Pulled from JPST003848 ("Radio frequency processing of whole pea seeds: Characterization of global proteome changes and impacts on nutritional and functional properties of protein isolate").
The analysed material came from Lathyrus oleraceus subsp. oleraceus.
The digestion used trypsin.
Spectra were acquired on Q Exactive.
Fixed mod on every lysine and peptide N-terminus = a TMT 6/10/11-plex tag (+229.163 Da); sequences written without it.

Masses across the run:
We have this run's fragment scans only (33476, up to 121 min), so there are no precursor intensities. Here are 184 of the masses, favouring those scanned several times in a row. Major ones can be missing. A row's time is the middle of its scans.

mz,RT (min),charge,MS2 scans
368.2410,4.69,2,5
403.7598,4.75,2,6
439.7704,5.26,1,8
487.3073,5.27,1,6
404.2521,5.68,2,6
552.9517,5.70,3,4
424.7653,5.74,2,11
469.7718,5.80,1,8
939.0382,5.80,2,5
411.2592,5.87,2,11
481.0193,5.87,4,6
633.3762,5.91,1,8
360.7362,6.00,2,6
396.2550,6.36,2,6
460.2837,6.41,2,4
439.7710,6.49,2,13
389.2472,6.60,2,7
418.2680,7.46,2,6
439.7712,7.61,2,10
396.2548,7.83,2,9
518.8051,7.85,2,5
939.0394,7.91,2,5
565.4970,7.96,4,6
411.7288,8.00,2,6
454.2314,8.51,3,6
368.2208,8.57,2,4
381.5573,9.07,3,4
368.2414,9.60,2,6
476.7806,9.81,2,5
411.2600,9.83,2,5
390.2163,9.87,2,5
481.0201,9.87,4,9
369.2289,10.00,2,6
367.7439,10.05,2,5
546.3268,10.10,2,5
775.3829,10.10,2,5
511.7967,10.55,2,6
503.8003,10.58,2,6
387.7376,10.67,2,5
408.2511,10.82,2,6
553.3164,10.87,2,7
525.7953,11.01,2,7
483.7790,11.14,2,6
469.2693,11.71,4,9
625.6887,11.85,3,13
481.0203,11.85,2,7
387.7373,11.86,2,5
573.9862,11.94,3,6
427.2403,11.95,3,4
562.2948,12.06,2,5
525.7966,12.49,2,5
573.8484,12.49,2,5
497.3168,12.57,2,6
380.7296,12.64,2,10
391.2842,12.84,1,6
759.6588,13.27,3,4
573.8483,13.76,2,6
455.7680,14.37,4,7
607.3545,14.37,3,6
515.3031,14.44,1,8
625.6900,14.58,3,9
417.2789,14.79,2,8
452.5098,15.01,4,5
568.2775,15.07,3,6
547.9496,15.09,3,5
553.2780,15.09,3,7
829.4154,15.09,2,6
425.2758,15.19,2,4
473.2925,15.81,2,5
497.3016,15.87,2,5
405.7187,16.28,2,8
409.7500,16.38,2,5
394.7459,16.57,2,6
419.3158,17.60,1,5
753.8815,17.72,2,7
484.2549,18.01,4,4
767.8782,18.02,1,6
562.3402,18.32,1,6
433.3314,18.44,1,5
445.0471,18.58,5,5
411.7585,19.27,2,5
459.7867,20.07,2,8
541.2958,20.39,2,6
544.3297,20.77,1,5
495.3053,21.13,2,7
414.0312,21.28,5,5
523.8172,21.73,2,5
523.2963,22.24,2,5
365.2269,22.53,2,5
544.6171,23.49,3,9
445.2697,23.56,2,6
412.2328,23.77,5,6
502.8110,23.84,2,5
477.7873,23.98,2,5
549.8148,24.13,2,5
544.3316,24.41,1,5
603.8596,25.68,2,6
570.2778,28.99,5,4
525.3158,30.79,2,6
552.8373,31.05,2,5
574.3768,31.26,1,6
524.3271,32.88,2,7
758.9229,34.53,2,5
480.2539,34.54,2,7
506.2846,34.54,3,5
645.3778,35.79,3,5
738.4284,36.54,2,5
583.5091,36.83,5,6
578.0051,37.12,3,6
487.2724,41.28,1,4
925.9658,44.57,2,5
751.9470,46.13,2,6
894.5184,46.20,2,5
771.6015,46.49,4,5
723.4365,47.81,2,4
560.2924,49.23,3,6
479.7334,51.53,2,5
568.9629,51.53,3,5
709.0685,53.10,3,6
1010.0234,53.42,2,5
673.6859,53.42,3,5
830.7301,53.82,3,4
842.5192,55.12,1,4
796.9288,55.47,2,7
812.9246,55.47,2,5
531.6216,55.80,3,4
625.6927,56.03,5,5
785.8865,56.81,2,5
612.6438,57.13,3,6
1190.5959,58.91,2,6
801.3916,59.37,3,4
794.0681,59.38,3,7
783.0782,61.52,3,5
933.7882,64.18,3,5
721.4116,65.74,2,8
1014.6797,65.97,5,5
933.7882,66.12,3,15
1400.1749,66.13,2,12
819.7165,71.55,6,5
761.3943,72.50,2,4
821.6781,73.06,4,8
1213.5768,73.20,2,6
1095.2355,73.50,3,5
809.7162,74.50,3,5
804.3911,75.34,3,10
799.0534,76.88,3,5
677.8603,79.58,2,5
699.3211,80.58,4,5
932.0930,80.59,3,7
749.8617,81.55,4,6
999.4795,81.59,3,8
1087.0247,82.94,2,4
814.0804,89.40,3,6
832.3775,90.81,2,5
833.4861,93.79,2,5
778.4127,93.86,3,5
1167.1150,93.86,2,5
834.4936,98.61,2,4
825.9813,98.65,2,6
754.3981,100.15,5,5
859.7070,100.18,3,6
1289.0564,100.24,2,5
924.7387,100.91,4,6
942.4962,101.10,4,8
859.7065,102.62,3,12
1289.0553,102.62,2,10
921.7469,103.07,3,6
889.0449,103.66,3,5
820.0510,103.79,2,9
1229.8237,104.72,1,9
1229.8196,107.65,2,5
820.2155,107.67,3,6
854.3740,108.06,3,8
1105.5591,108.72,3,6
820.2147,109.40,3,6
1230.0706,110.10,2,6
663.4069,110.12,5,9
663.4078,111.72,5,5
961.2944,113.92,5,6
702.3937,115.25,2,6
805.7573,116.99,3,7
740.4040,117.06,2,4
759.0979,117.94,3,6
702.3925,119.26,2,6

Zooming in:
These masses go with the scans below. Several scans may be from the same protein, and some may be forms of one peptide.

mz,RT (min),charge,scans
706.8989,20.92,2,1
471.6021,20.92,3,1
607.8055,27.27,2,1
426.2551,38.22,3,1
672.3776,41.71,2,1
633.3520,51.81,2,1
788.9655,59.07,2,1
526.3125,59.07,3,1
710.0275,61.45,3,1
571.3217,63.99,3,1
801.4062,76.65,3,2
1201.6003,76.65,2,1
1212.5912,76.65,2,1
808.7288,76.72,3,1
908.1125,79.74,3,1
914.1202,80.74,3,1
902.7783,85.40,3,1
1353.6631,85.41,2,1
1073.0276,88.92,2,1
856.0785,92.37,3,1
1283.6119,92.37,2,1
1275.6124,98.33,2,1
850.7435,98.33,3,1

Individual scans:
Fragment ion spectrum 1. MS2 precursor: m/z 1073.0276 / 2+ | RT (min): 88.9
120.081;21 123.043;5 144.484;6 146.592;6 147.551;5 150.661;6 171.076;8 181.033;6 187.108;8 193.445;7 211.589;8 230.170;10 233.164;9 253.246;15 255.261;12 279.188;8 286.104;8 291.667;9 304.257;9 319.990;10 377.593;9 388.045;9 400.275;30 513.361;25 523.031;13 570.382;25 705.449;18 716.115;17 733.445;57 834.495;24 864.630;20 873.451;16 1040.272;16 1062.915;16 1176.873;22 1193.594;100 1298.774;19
Shortlist:
1) GILGYTEDDVVSTDFIGD	fairly high
From: Glyceraldehyde-3-phosphate dehydrogenase, cytosolic (GAPC1, P34922)
Explained peaks:
400.275: b(2)
513.361: b(3)
570.382: b(4)
733.445: b(5)
834.495: b(6)
1193.594: b(9)
705.449: a(5)
187.108: int. VS
120.081: immonium F
230.170: whole tag

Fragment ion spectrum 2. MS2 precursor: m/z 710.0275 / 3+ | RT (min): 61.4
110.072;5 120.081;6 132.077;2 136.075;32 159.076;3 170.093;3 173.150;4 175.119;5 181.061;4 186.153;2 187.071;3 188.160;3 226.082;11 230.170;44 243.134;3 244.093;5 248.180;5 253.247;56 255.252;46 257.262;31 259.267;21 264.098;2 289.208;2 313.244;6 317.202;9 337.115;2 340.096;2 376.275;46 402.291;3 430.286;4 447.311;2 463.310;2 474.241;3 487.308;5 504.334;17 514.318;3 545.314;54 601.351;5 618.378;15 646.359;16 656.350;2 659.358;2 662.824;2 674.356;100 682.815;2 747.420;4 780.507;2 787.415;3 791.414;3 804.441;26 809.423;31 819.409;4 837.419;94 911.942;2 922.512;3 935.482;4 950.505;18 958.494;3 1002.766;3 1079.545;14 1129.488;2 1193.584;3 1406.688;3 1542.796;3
Shortlist:
1) SLDEYIENMGENQK	high
From: Histidine kinase/HSP90-like ATPase domain-containing protein (KIW84_022757, A0A9D4YFN9)
Explained peaks:
376.275: y(1)
504.334: y(2)
618.378: y(3)
747.420: y(4)
804.441: y(5)
935.482: y(6)
317.202: b(1)
430.286: b(2)
545.314: b(3)
674.356: b(4)
837.419: b(5)
950.505: b(6)
1079.545: b(7)
1193.584: b(8)
487.308: y(2)-17
601.351: y(3)-17
787.415: y(5)-17
656.350: b(4)-18
819.409: b(5)-18
289.208: a(1)
402.291: a(2)
646.359: a(4)
809.423: a(5)
922.512: a(6)
159.076: int. GE-28
187.071: int. GE
226.082: int. EN-18
243.134: int. IE
244.093: int. EN
136.075: immonium Y
230.170: whole tag

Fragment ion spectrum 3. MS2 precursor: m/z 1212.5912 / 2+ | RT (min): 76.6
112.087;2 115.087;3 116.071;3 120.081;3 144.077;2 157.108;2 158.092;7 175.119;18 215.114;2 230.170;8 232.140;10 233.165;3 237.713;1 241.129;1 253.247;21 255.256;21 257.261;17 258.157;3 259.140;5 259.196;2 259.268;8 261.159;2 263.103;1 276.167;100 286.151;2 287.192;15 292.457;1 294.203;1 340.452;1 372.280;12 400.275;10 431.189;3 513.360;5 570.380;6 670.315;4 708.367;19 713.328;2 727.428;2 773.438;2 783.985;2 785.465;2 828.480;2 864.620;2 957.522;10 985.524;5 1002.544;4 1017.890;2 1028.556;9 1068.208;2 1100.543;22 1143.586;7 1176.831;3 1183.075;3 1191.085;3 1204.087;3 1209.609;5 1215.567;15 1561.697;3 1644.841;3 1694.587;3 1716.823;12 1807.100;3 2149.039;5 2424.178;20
Compared with scan 1, the neutral mass is about 279.13 Da heavier. Shared peaks include scan 1's b(2), b(3) and b(4).
Shortlist:
1) GILGYTEDDVVSTDFIGDTR with a sodium ion in place of a proton (+21.982 Da); the site is not settled	fairly high
From: Glyceraldehyde-3-phosphate dehydrogenase, cytosolic (GAPC1, P34922)
Explained peaks:
175.119: y(1)
276.167: y(2)
708.367: y(6)
1209.609: y(11)
287.192: b(1)
400.275: b(2)
513.360: b(3)
570.380: b(4)
985.524: b(7)
1100.543: b(8)
1215.567: b(9)
1716.823: b(14)
157.108: y(1)-18
158.092: y(1)-17
258.157: y(2)-18
259.140: y(2)-17
431.189: y(4)-17
259.196: a(1)
372.280: a(2)
957.522: a(7)
1204.087: precursor-17^2+
2424.178: precursor
233.165: int. FI-28
261.159: int. FI
263.103: int. DF
112.087: immonium R-17
120.081: immonium F
230.170: whole tag

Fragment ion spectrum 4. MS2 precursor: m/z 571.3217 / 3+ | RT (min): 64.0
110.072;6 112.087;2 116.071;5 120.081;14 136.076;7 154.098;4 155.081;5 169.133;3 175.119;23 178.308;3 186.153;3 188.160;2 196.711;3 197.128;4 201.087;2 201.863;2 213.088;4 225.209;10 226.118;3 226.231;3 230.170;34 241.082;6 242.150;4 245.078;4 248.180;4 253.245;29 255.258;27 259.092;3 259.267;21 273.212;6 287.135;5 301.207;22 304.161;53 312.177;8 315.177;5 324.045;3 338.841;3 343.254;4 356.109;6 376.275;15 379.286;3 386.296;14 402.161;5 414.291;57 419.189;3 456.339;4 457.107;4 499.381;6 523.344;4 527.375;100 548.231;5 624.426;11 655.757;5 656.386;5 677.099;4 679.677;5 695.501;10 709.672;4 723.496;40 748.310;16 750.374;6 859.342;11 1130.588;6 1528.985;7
Shortlist:
1) AILPVLQAEEDER	high
From: NADH dehydrogenase [ubiquinone] 1 alpha subcomplex subunit 13 (KIW84_063502, A0A9D5A6W5)
Explained peaks:
175.119: y(1)
304.161: y(2)
419.189: y(3)
548.231: y(4)
748.310: y(6)
301.207: b(1)
414.291: b(2)
527.375: b(3)
624.426: b(4)
723.496: b(5)
287.135: y(2)-17
402.161: y(3)-17
859.342: y(7)-17
273.212: a(1)
386.296: a(2)
499.381: a(3)
695.501: a(5)
169.133: int. PV-28
197.128: int. PV
201.087: int. AE
241.082: int. EE-18
242.150: int. LQ
245.078: int. ED
259.092: int. EE
112.087: immonium R-17
230.170: whole tag

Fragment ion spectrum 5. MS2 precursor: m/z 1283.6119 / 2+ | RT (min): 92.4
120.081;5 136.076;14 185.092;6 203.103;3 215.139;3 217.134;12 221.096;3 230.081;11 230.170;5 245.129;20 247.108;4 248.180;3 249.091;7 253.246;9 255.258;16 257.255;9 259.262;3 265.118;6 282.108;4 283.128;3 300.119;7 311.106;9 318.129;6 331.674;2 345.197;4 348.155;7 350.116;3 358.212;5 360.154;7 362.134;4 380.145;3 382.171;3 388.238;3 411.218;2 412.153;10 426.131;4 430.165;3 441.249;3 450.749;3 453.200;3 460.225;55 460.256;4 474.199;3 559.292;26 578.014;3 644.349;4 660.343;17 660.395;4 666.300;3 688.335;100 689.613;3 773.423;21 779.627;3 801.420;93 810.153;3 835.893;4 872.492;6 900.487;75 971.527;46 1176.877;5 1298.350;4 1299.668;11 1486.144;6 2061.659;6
Shortlist:
1) DDVELVAVNDPFITTDYM(ox)TY	high
From: Glyceraldehyde-3-phosphate dehydrogenase, cytosolic (GAPC1, P34922)
Explained peaks:
283.128: y(2)
430.165: y(3)
345.197: b(1)
460.225: b(2)
559.292: b(3)
688.335: b(4)
801.420: b(5)
900.487: b(6)
971.527: b(7)
1299.668: b(10)
265.118: y(2)-18
412.153: y(3)-18
660.343: a(4)
773.423: a(5)
872.492: a(6)
185.092: int. TT-18
203.103: int. TT
215.139: int. IT
217.134: int. PF-28
221.096: int. M(ox)T-28
245.129: int. PF
249.091: int. M(ox)T
300.119: int. TTD-18
311.106: int. YM(ox)
318.129: int. TTD
358.212: int. PFI
360.154: int. DPF
362.134: int. TDY-18
380.145: int. TDY
426.131: int. DYM(ox)
474.199: int. NDPF
120.081: immonium F
136.076: immonium Y
230.170: whole tag

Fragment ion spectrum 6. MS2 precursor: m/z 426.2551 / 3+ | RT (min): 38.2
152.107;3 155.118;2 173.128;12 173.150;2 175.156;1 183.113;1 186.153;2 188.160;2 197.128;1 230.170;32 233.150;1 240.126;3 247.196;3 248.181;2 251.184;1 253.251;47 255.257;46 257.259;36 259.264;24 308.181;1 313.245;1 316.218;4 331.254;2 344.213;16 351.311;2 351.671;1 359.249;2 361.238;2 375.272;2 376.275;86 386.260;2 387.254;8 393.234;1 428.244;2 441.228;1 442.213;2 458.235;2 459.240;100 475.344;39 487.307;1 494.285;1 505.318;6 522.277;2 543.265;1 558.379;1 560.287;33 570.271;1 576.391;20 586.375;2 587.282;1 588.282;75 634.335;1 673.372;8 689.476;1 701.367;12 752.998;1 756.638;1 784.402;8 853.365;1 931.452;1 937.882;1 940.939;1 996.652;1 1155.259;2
Shortlist:
1) NDELTVK	high
From: Glyceraldehyde-3-phosphate dehydrogenase, cytosolic (GAPC1, P34922)
Explained peaks:
376.275: y(1)
475.344: y(2)
576.391: y(3)
689.476: y(4)
344.213: b(1)
459.240: b(2)
588.282: b(3)
701.367: b(4)
359.249: y(1)-17
558.379: y(3)-18
441.228: b(2)-18
442.213: b(2)-17
570.271: b(3)-18
784.402: b(5)-18
316.218: a(1)
560.287: a(3)
673.372: a(4)
230.170: whole tag

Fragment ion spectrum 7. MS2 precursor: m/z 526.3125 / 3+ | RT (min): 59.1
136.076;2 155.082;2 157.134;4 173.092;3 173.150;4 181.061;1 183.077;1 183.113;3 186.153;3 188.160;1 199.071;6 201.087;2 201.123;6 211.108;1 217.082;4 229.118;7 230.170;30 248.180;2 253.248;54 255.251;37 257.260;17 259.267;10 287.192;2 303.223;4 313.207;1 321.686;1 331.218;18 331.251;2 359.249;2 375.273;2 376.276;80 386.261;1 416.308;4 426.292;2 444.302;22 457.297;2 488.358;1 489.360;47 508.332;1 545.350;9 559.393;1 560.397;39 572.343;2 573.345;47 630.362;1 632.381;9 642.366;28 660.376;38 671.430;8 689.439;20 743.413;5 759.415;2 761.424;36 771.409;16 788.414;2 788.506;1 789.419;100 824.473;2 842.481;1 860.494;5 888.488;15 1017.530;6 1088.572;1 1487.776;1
Shortlist:
1) TLESEVEALK	high
From: Endoplasmic reticulum transmembrane protein (KIW84_075447, A0A9D4VVB5)
Explained peaks:
376.276: y(1)
489.360: y(2)
560.397: y(3)
689.439: y(4)
788.506: y(5)
331.218: b(1)
444.302: b(2)
573.345: b(3)
660.376: b(4)
789.419: b(5)
888.488: b(6)
1017.530: b(7)
1088.572: b(8)
359.249: y(1)-17
671.430: y(4)-18
426.292: b(2)-18
642.366: b(4)-18
771.409: b(5)-18
303.223: a(1)
416.308: a(2)
545.350: a(3)
632.381: a(4)
761.424: a(5)
860.494: a(6)
173.092: int. EA-28
183.077: int. EA-18
199.071: int. ES-18
201.087: int. EA
201.123: int. EV-28
211.108: int. EV-18
217.082: int. ES
229.118: int. EV
230.170: whole tag

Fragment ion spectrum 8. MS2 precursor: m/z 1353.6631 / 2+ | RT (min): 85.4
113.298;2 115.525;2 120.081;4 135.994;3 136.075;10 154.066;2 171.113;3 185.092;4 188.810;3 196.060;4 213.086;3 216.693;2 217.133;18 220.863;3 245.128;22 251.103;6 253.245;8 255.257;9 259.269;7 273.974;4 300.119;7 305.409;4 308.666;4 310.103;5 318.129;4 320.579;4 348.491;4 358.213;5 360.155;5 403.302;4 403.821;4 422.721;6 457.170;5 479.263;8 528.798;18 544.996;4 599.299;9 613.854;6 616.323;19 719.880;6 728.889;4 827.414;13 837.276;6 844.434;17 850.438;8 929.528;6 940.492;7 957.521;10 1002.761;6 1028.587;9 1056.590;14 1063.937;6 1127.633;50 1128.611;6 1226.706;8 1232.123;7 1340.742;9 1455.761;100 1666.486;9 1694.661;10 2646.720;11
Shortlist:
1) RDDVELVAVNDPFITTDYMTY	fairly high
From: Glyceraldehyde-3-phosphate dehydrogenase, cytosolic (GAPC1, P34922)
Explained peaks:
616.323: b(3)
844.434: b(5)
957.521: b(6)
1056.590: b(7)
1127.633: b(8)
1226.706: b(9)
1340.742: b(10)
1455.761: b(11)
850.438: b(13)^2+
599.299: b(3)-17
827.414: b(5)-17
940.492: b(6)-17
719.880: b(11)-17^2+
929.528: a(6)
171.113: int. VA
185.092: int. DP-28
213.086: int. DP
217.133: int. PF-28
245.128: int. PF
300.119: int. TTD-18
318.129: int. TTD
358.213: int. PFI
360.155: int. DPF
120.081: immonium F
136.075: immonium Y

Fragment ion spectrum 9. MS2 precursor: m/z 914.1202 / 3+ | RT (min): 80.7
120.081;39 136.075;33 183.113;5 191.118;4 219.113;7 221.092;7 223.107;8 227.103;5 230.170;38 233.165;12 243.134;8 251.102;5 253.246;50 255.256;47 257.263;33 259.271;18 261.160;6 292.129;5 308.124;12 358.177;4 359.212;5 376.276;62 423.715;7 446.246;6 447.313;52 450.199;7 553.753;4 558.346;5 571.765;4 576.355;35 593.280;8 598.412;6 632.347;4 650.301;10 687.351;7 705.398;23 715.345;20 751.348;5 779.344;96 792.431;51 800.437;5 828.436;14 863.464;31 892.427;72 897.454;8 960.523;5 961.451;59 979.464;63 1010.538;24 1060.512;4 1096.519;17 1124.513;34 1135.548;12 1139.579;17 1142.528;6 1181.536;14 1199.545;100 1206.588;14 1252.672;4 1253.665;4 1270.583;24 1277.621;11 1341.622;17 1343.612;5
Shortlist:
1) ESM(ox)GEISYGAAFIEFASEEAK	high
From: Succinate-semialdehyde dehydrogenase (KIW84_010327, A0A9D4YJN2)
Explained peaks:
376.276: y(1)
447.313: y(2)
576.355: y(3)
705.398: y(4)
792.431: y(5)
863.464: y(6)
1010.538: y(7)
1139.579: y(8)
1252.672: y(9)
359.212: b(1)
446.246: b(2)
593.280: b(3)
650.301: b(4)
779.344: b(5)
892.427: b(6)
979.464: b(7)
1142.528: b(8)
1199.545: b(9)
1270.583: b(10)
1341.622: b(11)
558.346: y(3)-18
715.345: b(5)-64
828.436: b(6)-64
961.451: b(7)-18
1124.513: b(8)-18
1135.548: b(9)-64
1181.536: b(9)-18
1206.588: b(10)-64
1277.621: b(11)-64
751.348: a(5)
191.118: int. AF-28
219.113: int. AF
221.092: int. YG
223.107: int. SY-28
233.165: int. FI-28
243.134: int. EI
251.102: int. SY
261.160: int. FI
292.129: int. YGA
308.124: int. SYG
120.081: immonium F
136.075: immonium Y
230.170: whole tag
1253.665: y(9) isotope

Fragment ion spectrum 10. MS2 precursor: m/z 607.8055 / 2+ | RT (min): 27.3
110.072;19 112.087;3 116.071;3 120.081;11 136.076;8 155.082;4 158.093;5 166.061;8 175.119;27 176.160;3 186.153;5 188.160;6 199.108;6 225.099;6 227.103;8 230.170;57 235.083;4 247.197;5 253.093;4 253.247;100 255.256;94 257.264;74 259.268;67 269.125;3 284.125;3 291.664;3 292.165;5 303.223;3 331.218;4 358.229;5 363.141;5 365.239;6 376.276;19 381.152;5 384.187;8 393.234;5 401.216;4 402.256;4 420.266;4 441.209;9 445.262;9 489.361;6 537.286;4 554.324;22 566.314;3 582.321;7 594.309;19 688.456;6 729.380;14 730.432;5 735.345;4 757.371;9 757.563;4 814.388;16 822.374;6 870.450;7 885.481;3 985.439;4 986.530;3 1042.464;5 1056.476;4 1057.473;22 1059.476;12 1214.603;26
Shortlist:
1) YSGGYGPER	high
From: Glycine-rich RNA-binding protein rz1a (KIW84_015773, A0A9D5H161)
Explained peaks:
175.119: y(1)
401.216: y(3)
735.345: y(7)
822.374: y(8)
393.234: b(1)
537.286: b(3)
594.309: b(4)
757.371: b(5)
814.388: b(6)
158.093: y(1)-17
384.187: y(3)-17
441.209: y(4)-17
365.239: a(1)
566.314: a(4)
729.380: a(5)
1214.603: precursor
112.087: immonium R-17
136.076: immonium Y
230.170: whole tag

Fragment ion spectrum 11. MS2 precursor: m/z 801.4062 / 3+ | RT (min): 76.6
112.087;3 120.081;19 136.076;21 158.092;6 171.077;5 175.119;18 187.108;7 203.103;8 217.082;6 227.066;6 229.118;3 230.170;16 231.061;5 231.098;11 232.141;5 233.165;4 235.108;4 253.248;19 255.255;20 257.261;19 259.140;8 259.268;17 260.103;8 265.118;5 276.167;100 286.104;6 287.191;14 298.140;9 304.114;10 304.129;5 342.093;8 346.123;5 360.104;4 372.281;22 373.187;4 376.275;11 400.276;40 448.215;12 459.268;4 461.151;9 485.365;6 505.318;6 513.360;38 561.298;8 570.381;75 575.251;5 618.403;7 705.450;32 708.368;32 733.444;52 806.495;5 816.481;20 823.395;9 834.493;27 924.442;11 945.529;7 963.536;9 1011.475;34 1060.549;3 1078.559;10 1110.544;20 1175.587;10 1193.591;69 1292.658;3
Compared with scan 3, this peptide measures about 21.97 Da lighter. Recurring here: scan 3's b(1), b(2), b(3), b(4), y(1), y(2) and y(6). Moved by the same mass: that scan's b(7) to 963.536, b(8) to 1078.559, b(9) to 1193.591.
Shortlist:
1) GILGYTEDDVVSTDFIGDTR	high
From: Glyceraldehyde-3-phosphate dehydrogenase, cytosolic (GAPC1, P34922)
Explained peaks:
175.119: y(1)
276.167: y(2)
448.215: y(4)
561.298: y(5)
708.368: y(6)
823.395: y(7)
924.442: y(8)
1011.475: y(9)
1110.544: y(10)
287.191: b(1)
400.276: b(2)
513.360: b(3)
570.381: b(4)
733.444: b(5)
834.493: b(6)
963.536: b(7)
1078.559: b(8)
1193.591: b(9)
1292.658: b(10)
158.092: y(1)-17
259.140: y(2)-17
373.187: y(3)-18
816.481: b(6)-18
945.529: b(7)-18
1060.549: b(8)-18
1175.587: b(9)-18
372.281: a(2)
485.365: a(3)
705.450: a(5)
806.495: a(6)
187.108: int. VS
203.103: int. TE-28
217.082: int. TD
231.061: int. DD
231.098: int. TE
265.118: int. YT
286.104: int. STD-18
304.114: int. STD
342.093: int. EDD-18
346.123: int. TED
360.104: int. EDD
461.151: int. TEDD
112.087: immonium R-17
120.081: immonium F
136.076: immonium Y
230.170: whole tag

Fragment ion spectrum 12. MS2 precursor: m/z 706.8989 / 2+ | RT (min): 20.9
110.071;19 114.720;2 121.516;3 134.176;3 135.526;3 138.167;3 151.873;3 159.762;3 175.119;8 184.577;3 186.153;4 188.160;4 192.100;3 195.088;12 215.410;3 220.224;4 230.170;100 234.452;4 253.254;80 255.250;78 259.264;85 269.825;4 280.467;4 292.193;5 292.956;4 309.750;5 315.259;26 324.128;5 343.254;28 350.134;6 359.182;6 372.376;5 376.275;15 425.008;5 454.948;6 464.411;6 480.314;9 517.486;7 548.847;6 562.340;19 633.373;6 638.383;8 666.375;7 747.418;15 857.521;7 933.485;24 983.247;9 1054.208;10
Shortlist:
1) IHGEGGAGEK	high
From: Uncharacterized protein (KIW84_032930, A0A9D4XW78)
Explained peaks:
376.275: y(1)
562.340: y(3)
633.373: y(4)
747.418: y(6)
933.485: y(8)
343.254: b(1)
480.314: b(2)
666.375: b(4)
315.259: a(1)
638.383: a(4)
324.128: int. HGE
110.071: immonium H
230.170: whole tag

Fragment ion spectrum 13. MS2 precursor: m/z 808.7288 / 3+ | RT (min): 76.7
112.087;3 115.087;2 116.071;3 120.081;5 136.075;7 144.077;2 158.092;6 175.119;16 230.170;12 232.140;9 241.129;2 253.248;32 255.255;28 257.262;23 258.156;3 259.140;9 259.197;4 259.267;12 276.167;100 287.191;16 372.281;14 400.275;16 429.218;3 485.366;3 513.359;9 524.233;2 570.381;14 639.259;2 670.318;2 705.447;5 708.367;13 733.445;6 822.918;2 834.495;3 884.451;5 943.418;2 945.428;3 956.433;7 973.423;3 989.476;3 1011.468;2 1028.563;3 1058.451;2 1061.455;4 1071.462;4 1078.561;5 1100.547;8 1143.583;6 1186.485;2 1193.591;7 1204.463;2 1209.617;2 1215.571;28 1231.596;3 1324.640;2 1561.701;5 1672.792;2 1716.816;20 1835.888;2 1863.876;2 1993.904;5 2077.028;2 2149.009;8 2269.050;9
Same neutral mass as scan 3, in a different charge state and at about the same time. A modification may sit on another residue here, which would move the fragments between the two sites. The peaks in common include that scan's b(4), b(8), b(9), b(14), y(1), y(2), y(6) and y(11).
Shortlist:
1) GILGYTEDDVVSTDFIGDTR with a sodium ion in place of a proton (+21.982 Da) (unlocalised)	fairly high
From: Glyceraldehyde-3-phosphate dehydrogenase, cytosolic (GAPC1, P34922)
Explained peaks:
175.119: y(1)
276.167: y(2)
708.367: y(6)
1011.468: y(9)
1209.617: y(11)
1324.640: y(12)
287.191: b(1)
400.275: b(2)
513.359: b(3)
570.381: b(4)
733.445: b(5)
834.495: b(6)
1100.547: b(8)
1215.571: b(9)
1716.816: b(14)
1863.876: b(15)
2149.009: b(18)
158.092: y(1)-17
258.156: y(2)-18
259.140: y(2)-17
259.197: a(1)
372.281: a(2)
485.366: a(3)
705.447: a(5)
1835.888: a(15)
112.087: immonium R-17
120.081: immonium F
136.075: immonium Y
230.170: whole tag

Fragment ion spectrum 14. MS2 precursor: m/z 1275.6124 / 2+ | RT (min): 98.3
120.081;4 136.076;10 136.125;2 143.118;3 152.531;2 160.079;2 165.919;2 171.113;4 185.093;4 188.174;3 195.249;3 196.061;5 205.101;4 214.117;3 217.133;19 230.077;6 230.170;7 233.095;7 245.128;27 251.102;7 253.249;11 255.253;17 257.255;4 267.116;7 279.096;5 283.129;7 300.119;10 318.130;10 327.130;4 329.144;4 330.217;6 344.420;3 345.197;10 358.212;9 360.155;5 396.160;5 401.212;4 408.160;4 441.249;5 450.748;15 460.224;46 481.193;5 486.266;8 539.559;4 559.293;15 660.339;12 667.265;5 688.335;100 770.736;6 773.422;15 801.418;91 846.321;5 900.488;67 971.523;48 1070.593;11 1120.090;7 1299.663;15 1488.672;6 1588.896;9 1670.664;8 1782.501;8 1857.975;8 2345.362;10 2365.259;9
Compared with scan 5, the neutral mass is about 16.00 Da lighter. Recurring here: scan 5's b(2), b(3), b(4), b(5), b(6), b(7), b(10) and y(2).
Shortlist:
1) DDVELVAVNDPFITTDYMTY	high
From: Glyceraldehyde-3-phosphate dehydrogenase, cytosolic (GAPC1, P34922)
Explained peaks:
283.129: y(2)
345.197: b(1)
460.224: b(2)
559.293: b(3)
688.335: b(4)
801.418: b(5)
900.488: b(6)
971.523: b(7)
1070.593: b(8)
1299.663: b(10)
396.160: y(3)-18
660.339: a(4)
773.422: a(5)
143.118: int. VA-28
171.113: int. VA
205.101: int. MT-28
214.117: int. VN
217.133: int. PF-28
230.077: int. ND
233.095: int. MT
245.128: int. PF
251.102: int. DY-28
279.096: int. DY
300.119: int. TTD-18
318.130: int. TTD
327.130: int. NDP
329.144: int. VND
358.212: int. PFI
360.155: int. DPF
481.193: int. TTDY
120.081: immonium F
136.076: immonium Y
230.170: whole tag

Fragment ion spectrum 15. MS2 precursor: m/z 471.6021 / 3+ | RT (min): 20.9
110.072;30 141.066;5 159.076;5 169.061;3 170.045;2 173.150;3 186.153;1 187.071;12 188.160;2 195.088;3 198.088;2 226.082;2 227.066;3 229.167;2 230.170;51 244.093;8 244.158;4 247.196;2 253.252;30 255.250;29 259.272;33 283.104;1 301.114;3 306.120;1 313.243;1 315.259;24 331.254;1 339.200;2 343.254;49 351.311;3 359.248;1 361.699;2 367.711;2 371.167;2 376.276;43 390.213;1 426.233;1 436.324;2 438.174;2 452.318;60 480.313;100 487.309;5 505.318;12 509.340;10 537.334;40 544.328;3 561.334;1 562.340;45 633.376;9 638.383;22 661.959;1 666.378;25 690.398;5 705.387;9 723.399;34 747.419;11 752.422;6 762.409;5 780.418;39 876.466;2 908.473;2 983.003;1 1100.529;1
The same neutral mass as scan 12, in a different charge state and at about the same time. The peaks in common include that scan's b(1), b(2), b(4), y(1), y(3), y(4) and y(6).
Shortlist:
1) IHGEGGAGEK	high
From: Uncharacterized protein (KIW84_032930, A0A9D4XW78)
Explained peaks:
376.276: y(1)
505.318: y(2)
562.340: y(3)
633.376: y(4)
690.398: y(5)
747.419: y(6)
876.466: y(7)
343.254: b(1)
480.313: b(2)
537.334: b(3)
666.378: b(4)
723.399: b(5)
780.418: b(6)
426.233: b(7)^2+
908.473: b(8)
359.248: y(1)-17
487.309: y(2)-18
244.158: y(2)-18^2+
544.328: y(3)-18
705.387: b(5)-18
762.409: b(6)-18
315.259: a(1)
452.318: a(2)
509.340: a(3)
638.383: a(4)
752.422: a(6)
159.076: int. GE-28
169.061: int. GE-18
187.071: int. GE
195.088: int. HG
226.082: int. GEG-18
244.093: int. GEG
301.114: int. GEGG
110.072: immonium H
230.170: whole tag

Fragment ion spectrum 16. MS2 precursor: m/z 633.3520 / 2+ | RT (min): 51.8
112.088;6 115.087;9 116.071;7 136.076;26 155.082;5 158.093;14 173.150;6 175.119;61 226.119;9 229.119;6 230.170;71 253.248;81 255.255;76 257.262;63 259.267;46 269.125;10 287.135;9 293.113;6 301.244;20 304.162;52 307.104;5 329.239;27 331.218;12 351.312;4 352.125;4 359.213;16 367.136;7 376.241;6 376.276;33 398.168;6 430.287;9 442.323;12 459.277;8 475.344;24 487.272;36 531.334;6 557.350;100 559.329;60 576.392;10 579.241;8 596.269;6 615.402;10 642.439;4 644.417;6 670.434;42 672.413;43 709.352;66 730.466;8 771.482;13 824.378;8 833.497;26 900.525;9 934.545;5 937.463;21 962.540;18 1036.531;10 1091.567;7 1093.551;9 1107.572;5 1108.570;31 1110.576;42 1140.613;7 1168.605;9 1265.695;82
Shortlist:
1) VLDIYEER	high
From: glutathione transferase (KIW84_020470, A0A9D4Y5S3)
Explained peaks:
175.119: y(1)
304.162: y(2)
596.269: y(4)
709.352: y(5)
824.378: y(6)
937.463: y(7)
329.239: b(1)
442.323: b(2)
557.350: b(3)
670.434: b(4)
833.497: b(5)
962.540: b(6)
158.093: y(1)-17
287.135: y(2)-17
579.241: y(4)-17
301.244: a(1)
642.439: a(4)
934.545: a(6)
1265.695: precursor
112.088: immonium R-17
136.076: immonium Y
230.170: whole tag

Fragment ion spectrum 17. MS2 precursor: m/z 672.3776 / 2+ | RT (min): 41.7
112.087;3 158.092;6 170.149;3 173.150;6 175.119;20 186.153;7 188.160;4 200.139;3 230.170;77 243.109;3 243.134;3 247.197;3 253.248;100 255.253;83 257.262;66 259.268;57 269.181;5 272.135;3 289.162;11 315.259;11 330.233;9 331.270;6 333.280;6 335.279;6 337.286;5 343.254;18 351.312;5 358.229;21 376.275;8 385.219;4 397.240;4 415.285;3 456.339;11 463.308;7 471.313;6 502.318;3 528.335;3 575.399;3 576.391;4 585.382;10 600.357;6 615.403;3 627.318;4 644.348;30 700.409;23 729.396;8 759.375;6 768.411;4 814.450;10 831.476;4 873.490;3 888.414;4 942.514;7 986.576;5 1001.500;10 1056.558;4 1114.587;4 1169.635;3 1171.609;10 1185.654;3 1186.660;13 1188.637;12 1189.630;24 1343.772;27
Shortlist:
1) LLEDNQNLR	high
From: Endoplasmic reticulum transmembrane protein (KIW84_075447, A0A9D4VVB5)
Explained peaks:
175.119: y(1)
644.348: y(5)
759.375: y(6)
888.414: y(7)
1001.500: y(8)
343.254: b(1)
456.339: b(2)
585.382: b(3)
700.409: b(4)
814.450: b(5)
942.514: b(6)
1056.558: b(7)
1169.635: b(8)
158.092: y(1)-17
385.219: y(3)-17
627.318: y(5)-17
315.259: a(1)
112.087: immonium R-17
230.170: whole tag

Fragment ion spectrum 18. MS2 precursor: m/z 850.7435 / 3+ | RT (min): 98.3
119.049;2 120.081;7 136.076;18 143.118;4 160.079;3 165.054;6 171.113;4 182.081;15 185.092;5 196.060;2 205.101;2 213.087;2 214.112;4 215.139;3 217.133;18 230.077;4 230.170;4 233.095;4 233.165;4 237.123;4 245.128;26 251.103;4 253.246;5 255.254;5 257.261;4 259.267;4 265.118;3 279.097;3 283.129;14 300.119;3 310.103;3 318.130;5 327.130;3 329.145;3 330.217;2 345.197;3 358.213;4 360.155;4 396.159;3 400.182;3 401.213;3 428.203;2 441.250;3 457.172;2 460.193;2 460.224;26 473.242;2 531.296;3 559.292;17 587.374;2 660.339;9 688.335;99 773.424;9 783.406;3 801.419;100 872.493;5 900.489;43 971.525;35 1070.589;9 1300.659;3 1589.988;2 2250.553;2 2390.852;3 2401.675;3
Same neutral mass as scan 14, in a different charge state and at about the same time. Shared peaks include that scan's b(2), b(3), b(4), b(5), b(6), b(7), b(8) and y(2).
Shortlist:
1) DDVELVAVNDPFITTDYMTY	high
From: Glyceraldehyde-3-phosphate dehydrogenase, cytosolic (GAPC1, P34922)
Explained peaks:
182.081: y(1)
283.129: y(2)
345.197: b(1)
460.224: b(2)
559.292: b(3)
688.335: b(4)
801.419: b(5)
900.489: b(6)
971.525: b(7)
1070.589: b(8)
265.118: y(2)-18
396.159: y(3)-18
783.406: b(5)-18
531.296: a(3)
660.339: a(4)
773.424: a(5)
872.493: a(6)
143.118: int. VA-28
171.113: int. VA
185.092: int. DP-28
205.101: int. MT-28
213.087: int. DP
215.139: int. IT
217.133: int. PF-28
230.077: int. ND
233.095: int. MT
245.128: int. PF
251.103: int. DY-28
279.097: int. DY
300.119: int. TTD-18
318.130: int. TTD
327.130: int. NDP
329.145: int. VND
358.213: int. PFI
360.155: int. DPF
400.182: int. AVND
473.242: int. DPFI
120.081: immonium F
136.076: immonium Y
230.170: whole tag

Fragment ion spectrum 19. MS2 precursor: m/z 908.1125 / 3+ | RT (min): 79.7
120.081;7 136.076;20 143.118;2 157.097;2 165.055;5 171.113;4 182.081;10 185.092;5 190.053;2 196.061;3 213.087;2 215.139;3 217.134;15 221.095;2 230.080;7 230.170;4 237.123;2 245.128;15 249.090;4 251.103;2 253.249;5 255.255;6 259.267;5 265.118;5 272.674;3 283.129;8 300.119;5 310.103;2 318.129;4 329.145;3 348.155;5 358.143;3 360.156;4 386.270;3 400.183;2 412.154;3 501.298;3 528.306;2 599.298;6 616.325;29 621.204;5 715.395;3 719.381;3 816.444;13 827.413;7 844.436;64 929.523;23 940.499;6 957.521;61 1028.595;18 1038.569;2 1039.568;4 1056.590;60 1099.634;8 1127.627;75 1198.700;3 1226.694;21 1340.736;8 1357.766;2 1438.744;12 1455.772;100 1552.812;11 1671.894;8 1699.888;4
Against scan 8, this peptide measures about 16.00 Da heavier. Recurring here: that scan's b(3), b(5), b(6), b(7), b(8), b(9), b(10) and b(11).
Shortlist:
1) RDDVELVAVNDPFITTDYM(ox)TY	high
From: Glyceraldehyde-3-phosphate dehydrogenase, cytosolic (GAPC1, P34922)
Explained peaks:
182.081: y(1)
283.129: y(2)
386.270: b(1)
501.298: b(2)
616.325: b(3)
715.395: b(4)
844.436: b(5)
957.521: b(6)
1056.590: b(7)
1127.627: b(8)
1226.694: b(9)
1340.736: b(10)
1455.772: b(11)
1552.812: b(12)
1699.888: b(13)
265.118: y(2)-18
412.154: y(3)-18
599.298: b(3)-17
827.413: b(5)-17
940.499: b(6)-17
1038.569: b(7)-18
1039.568: b(7)-17
1438.744: b(11)-17
719.381: b(11)-18^2+
816.444: a(5)
929.523: a(6)
1028.595: a(7)
1099.634: a(8)
1198.700: a(9)
1671.894: a(13)
143.118: int. VA-28
171.113: int. VA
185.092: int. DP-28
213.087: int. DP
215.139: int. IT
217.134: int. PF-28
221.095: int. M(ox)T-28
245.128: int. PF
249.090: int. M(ox)T
300.119: int. TTD-18
318.129: int. TTD
329.145: int. VND
360.156: int. DPF
400.183: int. AVND
120.081: immonium F
136.076: immonium Y
230.170: whole tag

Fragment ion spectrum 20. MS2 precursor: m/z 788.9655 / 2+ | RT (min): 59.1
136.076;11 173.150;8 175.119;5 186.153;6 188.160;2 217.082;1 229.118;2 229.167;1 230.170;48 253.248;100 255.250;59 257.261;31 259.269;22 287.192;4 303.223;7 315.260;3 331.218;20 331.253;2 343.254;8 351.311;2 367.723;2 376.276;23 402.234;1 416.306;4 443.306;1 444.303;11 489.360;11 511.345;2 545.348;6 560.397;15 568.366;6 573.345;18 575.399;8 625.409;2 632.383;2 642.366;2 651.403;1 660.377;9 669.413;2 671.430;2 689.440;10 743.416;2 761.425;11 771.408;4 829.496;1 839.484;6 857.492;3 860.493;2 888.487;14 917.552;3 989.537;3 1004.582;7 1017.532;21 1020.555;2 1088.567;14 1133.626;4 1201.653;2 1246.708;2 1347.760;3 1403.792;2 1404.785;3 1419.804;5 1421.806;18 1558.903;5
Same neutral mass as scan 7, in a different charge state and at about the same time. Recurring here: scan 7's b(4), b(6), b(7), b(8), y(1), y(2), y(3) and y(4).
Shortlist:
1) TLESEVEALK	high
From: Endoplasmic reticulum transmembrane protein (KIW84_075447, A0A9D4VVB5)
Explained peaks:
376.276: y(1)
489.360: y(2)
560.397: y(3)
689.440: y(4)
917.552: y(6)
1004.582: y(7)
1133.626: y(8)
1246.708: y(9)
331.218: b(1)
444.303: b(2)
573.345: b(3)
660.377: b(4)
888.487: b(6)
1017.532: b(7)
1088.567: b(8)
1201.653: b(9)
671.430: y(4)-18
642.366: b(4)-18
771.408: b(5)-18
303.223: a(1)
416.306: a(2)
545.348: a(3)
632.383: a(4)
860.493: a(6)
989.537: a(7)
230.170: whole tag

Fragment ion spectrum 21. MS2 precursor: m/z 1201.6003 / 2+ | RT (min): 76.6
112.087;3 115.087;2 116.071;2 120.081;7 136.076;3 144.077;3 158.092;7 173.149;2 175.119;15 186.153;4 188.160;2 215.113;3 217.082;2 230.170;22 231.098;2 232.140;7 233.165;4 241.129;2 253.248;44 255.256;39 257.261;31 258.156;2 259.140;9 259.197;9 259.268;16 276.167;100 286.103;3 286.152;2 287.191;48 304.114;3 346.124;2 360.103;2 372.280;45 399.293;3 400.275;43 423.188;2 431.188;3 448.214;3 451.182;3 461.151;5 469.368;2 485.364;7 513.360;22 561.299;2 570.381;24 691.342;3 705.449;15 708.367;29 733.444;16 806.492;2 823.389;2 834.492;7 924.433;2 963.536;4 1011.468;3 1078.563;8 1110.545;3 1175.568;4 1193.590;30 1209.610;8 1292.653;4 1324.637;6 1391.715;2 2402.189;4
Same neutral mass as scan 11, in a different charge state and at about the same time. Recurring here: scan 11's y(2), y(4), y(5), y(6), y(7), y(8), y(9) and y(10).
Shortlist:
1) GILGYTEDDVVSTDFIGDTR	high
From: Glyceraldehyde-3-phosphate dehydrogenase, cytosolic (GAPC1, P34922)
Explained peaks:
175.119: y(1)
276.167: y(2)
448.214: y(4)
561.299: y(5)
708.367: y(6)
823.389: y(7)
924.433: y(8)
1011.468: y(9)
1110.545: y(10)
1209.610: y(11)
1324.637: y(12)
287.191: b(1)
400.275: b(2)
513.360: b(3)
570.381: b(4)
733.444: b(5)
834.492: b(6)
963.536: b(7)
1078.563: b(8)
1193.590: b(9)
1292.653: b(10)
1391.715: b(11)
158.092: y(1)-17
258.156: y(2)-18
259.140: y(2)-17
431.188: y(4)-17
691.342: y(6)-17
1175.568: b(9)-18
259.197: a(1)
372.280: a(2)
485.364: a(3)
705.449: a(5)
806.492: a(6)
2402.189: precursor
217.082: int. TD
231.098: int. TE
286.103: int. STD-18
304.114: int. STD
346.124: int. TED
360.103: int. EDD
451.182: int. GYTE
461.151: int. TEDD
112.087: immonium R-17
120.081: immonium F
136.076: immonium Y
230.170: whole tag

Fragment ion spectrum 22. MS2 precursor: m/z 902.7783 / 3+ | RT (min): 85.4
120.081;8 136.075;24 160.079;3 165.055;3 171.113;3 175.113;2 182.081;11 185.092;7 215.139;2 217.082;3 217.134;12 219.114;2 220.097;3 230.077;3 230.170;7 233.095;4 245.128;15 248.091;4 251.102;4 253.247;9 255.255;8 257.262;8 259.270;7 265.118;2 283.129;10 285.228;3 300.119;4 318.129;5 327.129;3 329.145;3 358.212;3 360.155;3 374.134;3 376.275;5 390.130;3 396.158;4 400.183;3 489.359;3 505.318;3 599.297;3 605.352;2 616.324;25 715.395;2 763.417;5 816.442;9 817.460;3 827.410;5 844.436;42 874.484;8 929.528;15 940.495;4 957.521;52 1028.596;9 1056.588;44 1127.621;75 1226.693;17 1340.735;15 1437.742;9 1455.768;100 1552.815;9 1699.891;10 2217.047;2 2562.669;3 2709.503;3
Same neutral mass as scan 8, in a different charge state and at about the same time. The peaks in common include that scan's b(3), b(5), b(6), b(7), b(8), b(9), b(10) and b(11).
Shortlist:
1) RDDVELVAVNDPFITTDYMTY	high
From: Glyceraldehyde-3-phosphate dehydrogenase, cytosolic (GAPC1, P34922)
Explained peaks:
182.081: y(1)
283.129: y(2)
616.324: b(3)
715.395: b(4)
844.436: b(5)
957.521: b(6)
1056.588: b(7)
1127.621: b(8)
1226.693: b(9)
1340.735: b(10)
1455.768: b(11)
1552.815: b(12)
1699.891: b(13)
265.118: y(2)-18
396.158: y(3)-18
599.297: b(3)-17
827.410: b(5)-17
940.495: b(6)-17
1437.742: b(11)-18
816.442: a(5)
929.528: a(6)
1028.596: a(7)
171.113: int. VA
215.139: int. IT
217.082: int. TD
217.134: int. PF-28
230.077: int. ND
233.095: int. MT
245.128: int. PF
300.119: int. TTD-18
318.129: int. TTD
327.129: int. NDP
329.145: int. VND
358.212: int. PFI
360.155: int. DPF
400.183: int. AVND
120.081: immonium F
136.075: immonium Y
230.170: whole tag

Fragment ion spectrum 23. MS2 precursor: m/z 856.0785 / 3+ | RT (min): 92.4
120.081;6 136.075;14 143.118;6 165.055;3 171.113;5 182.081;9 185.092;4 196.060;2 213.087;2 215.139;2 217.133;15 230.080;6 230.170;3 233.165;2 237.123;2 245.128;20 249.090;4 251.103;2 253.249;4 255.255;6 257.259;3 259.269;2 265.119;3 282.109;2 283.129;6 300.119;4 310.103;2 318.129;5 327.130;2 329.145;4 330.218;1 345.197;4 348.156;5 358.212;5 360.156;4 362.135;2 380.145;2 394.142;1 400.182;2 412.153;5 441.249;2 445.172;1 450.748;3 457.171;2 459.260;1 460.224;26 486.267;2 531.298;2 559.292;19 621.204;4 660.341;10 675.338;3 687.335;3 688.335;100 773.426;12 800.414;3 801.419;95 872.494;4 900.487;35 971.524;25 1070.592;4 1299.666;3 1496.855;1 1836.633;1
Same neutral mass as scan 5, at another charge and at about the same time. Shared peaks include that scan's b(2), b(3), b(4), b(5), b(6), b(7), b(10) and y(2).
Shortlist:
1) DDVELVAVNDPFITTDYM(ox)TY	fairly high
From: Glyceraldehyde-3-phosphate dehydrogenase, cytosolic (GAPC1, P34922)
Explained peaks:
182.081: y(1)
283.129: y(2)
345.197: b(1)
460.224: b(2)
559.292: b(3)
688.335: b(4)
801.419: b(5)
900.487: b(6)
971.524: b(7)
1070.592: b(8)
1299.666: b(10)
265.119: y(2)-18
412.153: y(3)-18
531.298: a(3)
660.341: a(4)
773.426: a(5)
872.494: a(6)
143.118: int. VA-28
171.113: int. VA
185.092: int. DP-28
213.087: int. DP
215.139: int. IT
217.133: int. PF-28
245.128: int. PF
249.090: int. M(ox)T
300.119: int. TTD-18
318.129: int. TTD
327.130: int. NDP
329.145: int. VND
358.212: int. PFI
360.156: int. DPF
362.135: int. TDY-18
380.145: int. TDY
400.182: int. AVND
459.260: int. PFIT
675.338: int. PFITTD
120.081: immonium F
136.075: immonium Y
230.170: whole tag

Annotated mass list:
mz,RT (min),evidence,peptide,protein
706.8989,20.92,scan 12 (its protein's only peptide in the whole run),IHGEGGAGEK,Uncharacterized protein (A0A9D4XW78) (rests on one peptide)
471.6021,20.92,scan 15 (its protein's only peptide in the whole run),IHGEGGAGEK,Uncharacterized protein (A0A9D4XW78) (rests on one peptide)
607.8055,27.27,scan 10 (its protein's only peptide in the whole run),YSGGYGPER,Glycine-rich RNA-binding protein rz1a (A0A9D5H161) (rests on one peptide)
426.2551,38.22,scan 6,NDELTVK,GAPC1
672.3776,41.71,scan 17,LLEDNQNLR,Endoplasmic reticulum transmembrane protein (A0A9D4VVB5)
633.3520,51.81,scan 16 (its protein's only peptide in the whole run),VLDIYEER,glutathione transferase (A0A9D4Y5S3) (rests on one peptide)
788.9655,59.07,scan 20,TLESEVEALK,Endoplasmic reticulum transmembrane protein (A0A9D4VVB5)
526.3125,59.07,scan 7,TLESEVEALK,Endoplasmic reticulum transmembrane protein (A0A9D4VVB5)
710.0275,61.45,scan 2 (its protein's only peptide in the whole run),SLDEYIENMGENQK,Histidine kinase/HSP90-like ATPase domain-containing protein (A0A9D4YFN9) (rests on one peptide)
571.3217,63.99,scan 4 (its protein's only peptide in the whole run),AILPVLQAEEDER,NADH dehydrogenase [ubiquinone] 1 alpha subcomplex subunit 13 (A0A9D5A6W5) (rests on one peptide)
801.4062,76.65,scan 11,GILGYTEDDVVSTDFIGDTR,GAPC1
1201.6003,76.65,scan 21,GILGYTEDDVVSTDFIGDTR,GAPC1
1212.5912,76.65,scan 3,GILGYTEDDVVSTDFIGDTR + a sodium ion in place of a proton (+21.982 Da) (site open),GAPC1
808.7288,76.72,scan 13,"GILGYTEDDVVSTDFIGDTR, carrying a sodium ion in place of a proton (+21.982 Da) at an undetermined site",GAPC1
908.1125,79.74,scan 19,RDDVELVAVNDPFITTDYM(ox)TY,GAPC1
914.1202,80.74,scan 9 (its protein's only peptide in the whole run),ESM(ox)GEISYGAAFIEFASEEAK,Succinate-semialdehyde dehydrogenase (A0A9D4YJN2) (rests on one peptide)
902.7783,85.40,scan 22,RDDVELVAVNDPFITTDYMTY,GAPC1
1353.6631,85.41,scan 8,RDDVELVAVNDPFITTDYMTY,GAPC1
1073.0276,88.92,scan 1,GILGYTEDDVVSTDFIGD,GAPC1
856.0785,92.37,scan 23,DDVELVAVNDPFITTDYM(ox)TY,GAPC1
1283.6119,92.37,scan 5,DDVELVAVNDPFITTDYM(ox)TY,GAPC1
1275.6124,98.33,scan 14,DDVELVAVNDPFITTDYMTY,GAPC1
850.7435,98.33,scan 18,DDVELVAVNDPFITTDYMTY,GAPC1

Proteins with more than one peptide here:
- Scans 1, 3, 5, 6, 8, 11, 13, 14, 18, 19, 21, 22 and 23: 5 peptides of Glyceraldehyde-3-phosphate dehydrogenase, cytosolic (GAPC1, P34922). These scans cover residues 26-46, 59-65 and 275-294 of its 338 residues.
- Scans 7, 17 and 20: 2 peptides of Endoplasmic reticulum transmembrane protein (KIW84_075447, A0A9D4VVB5). These scans cover residues 172-181 and 194-202 of its 213 residues.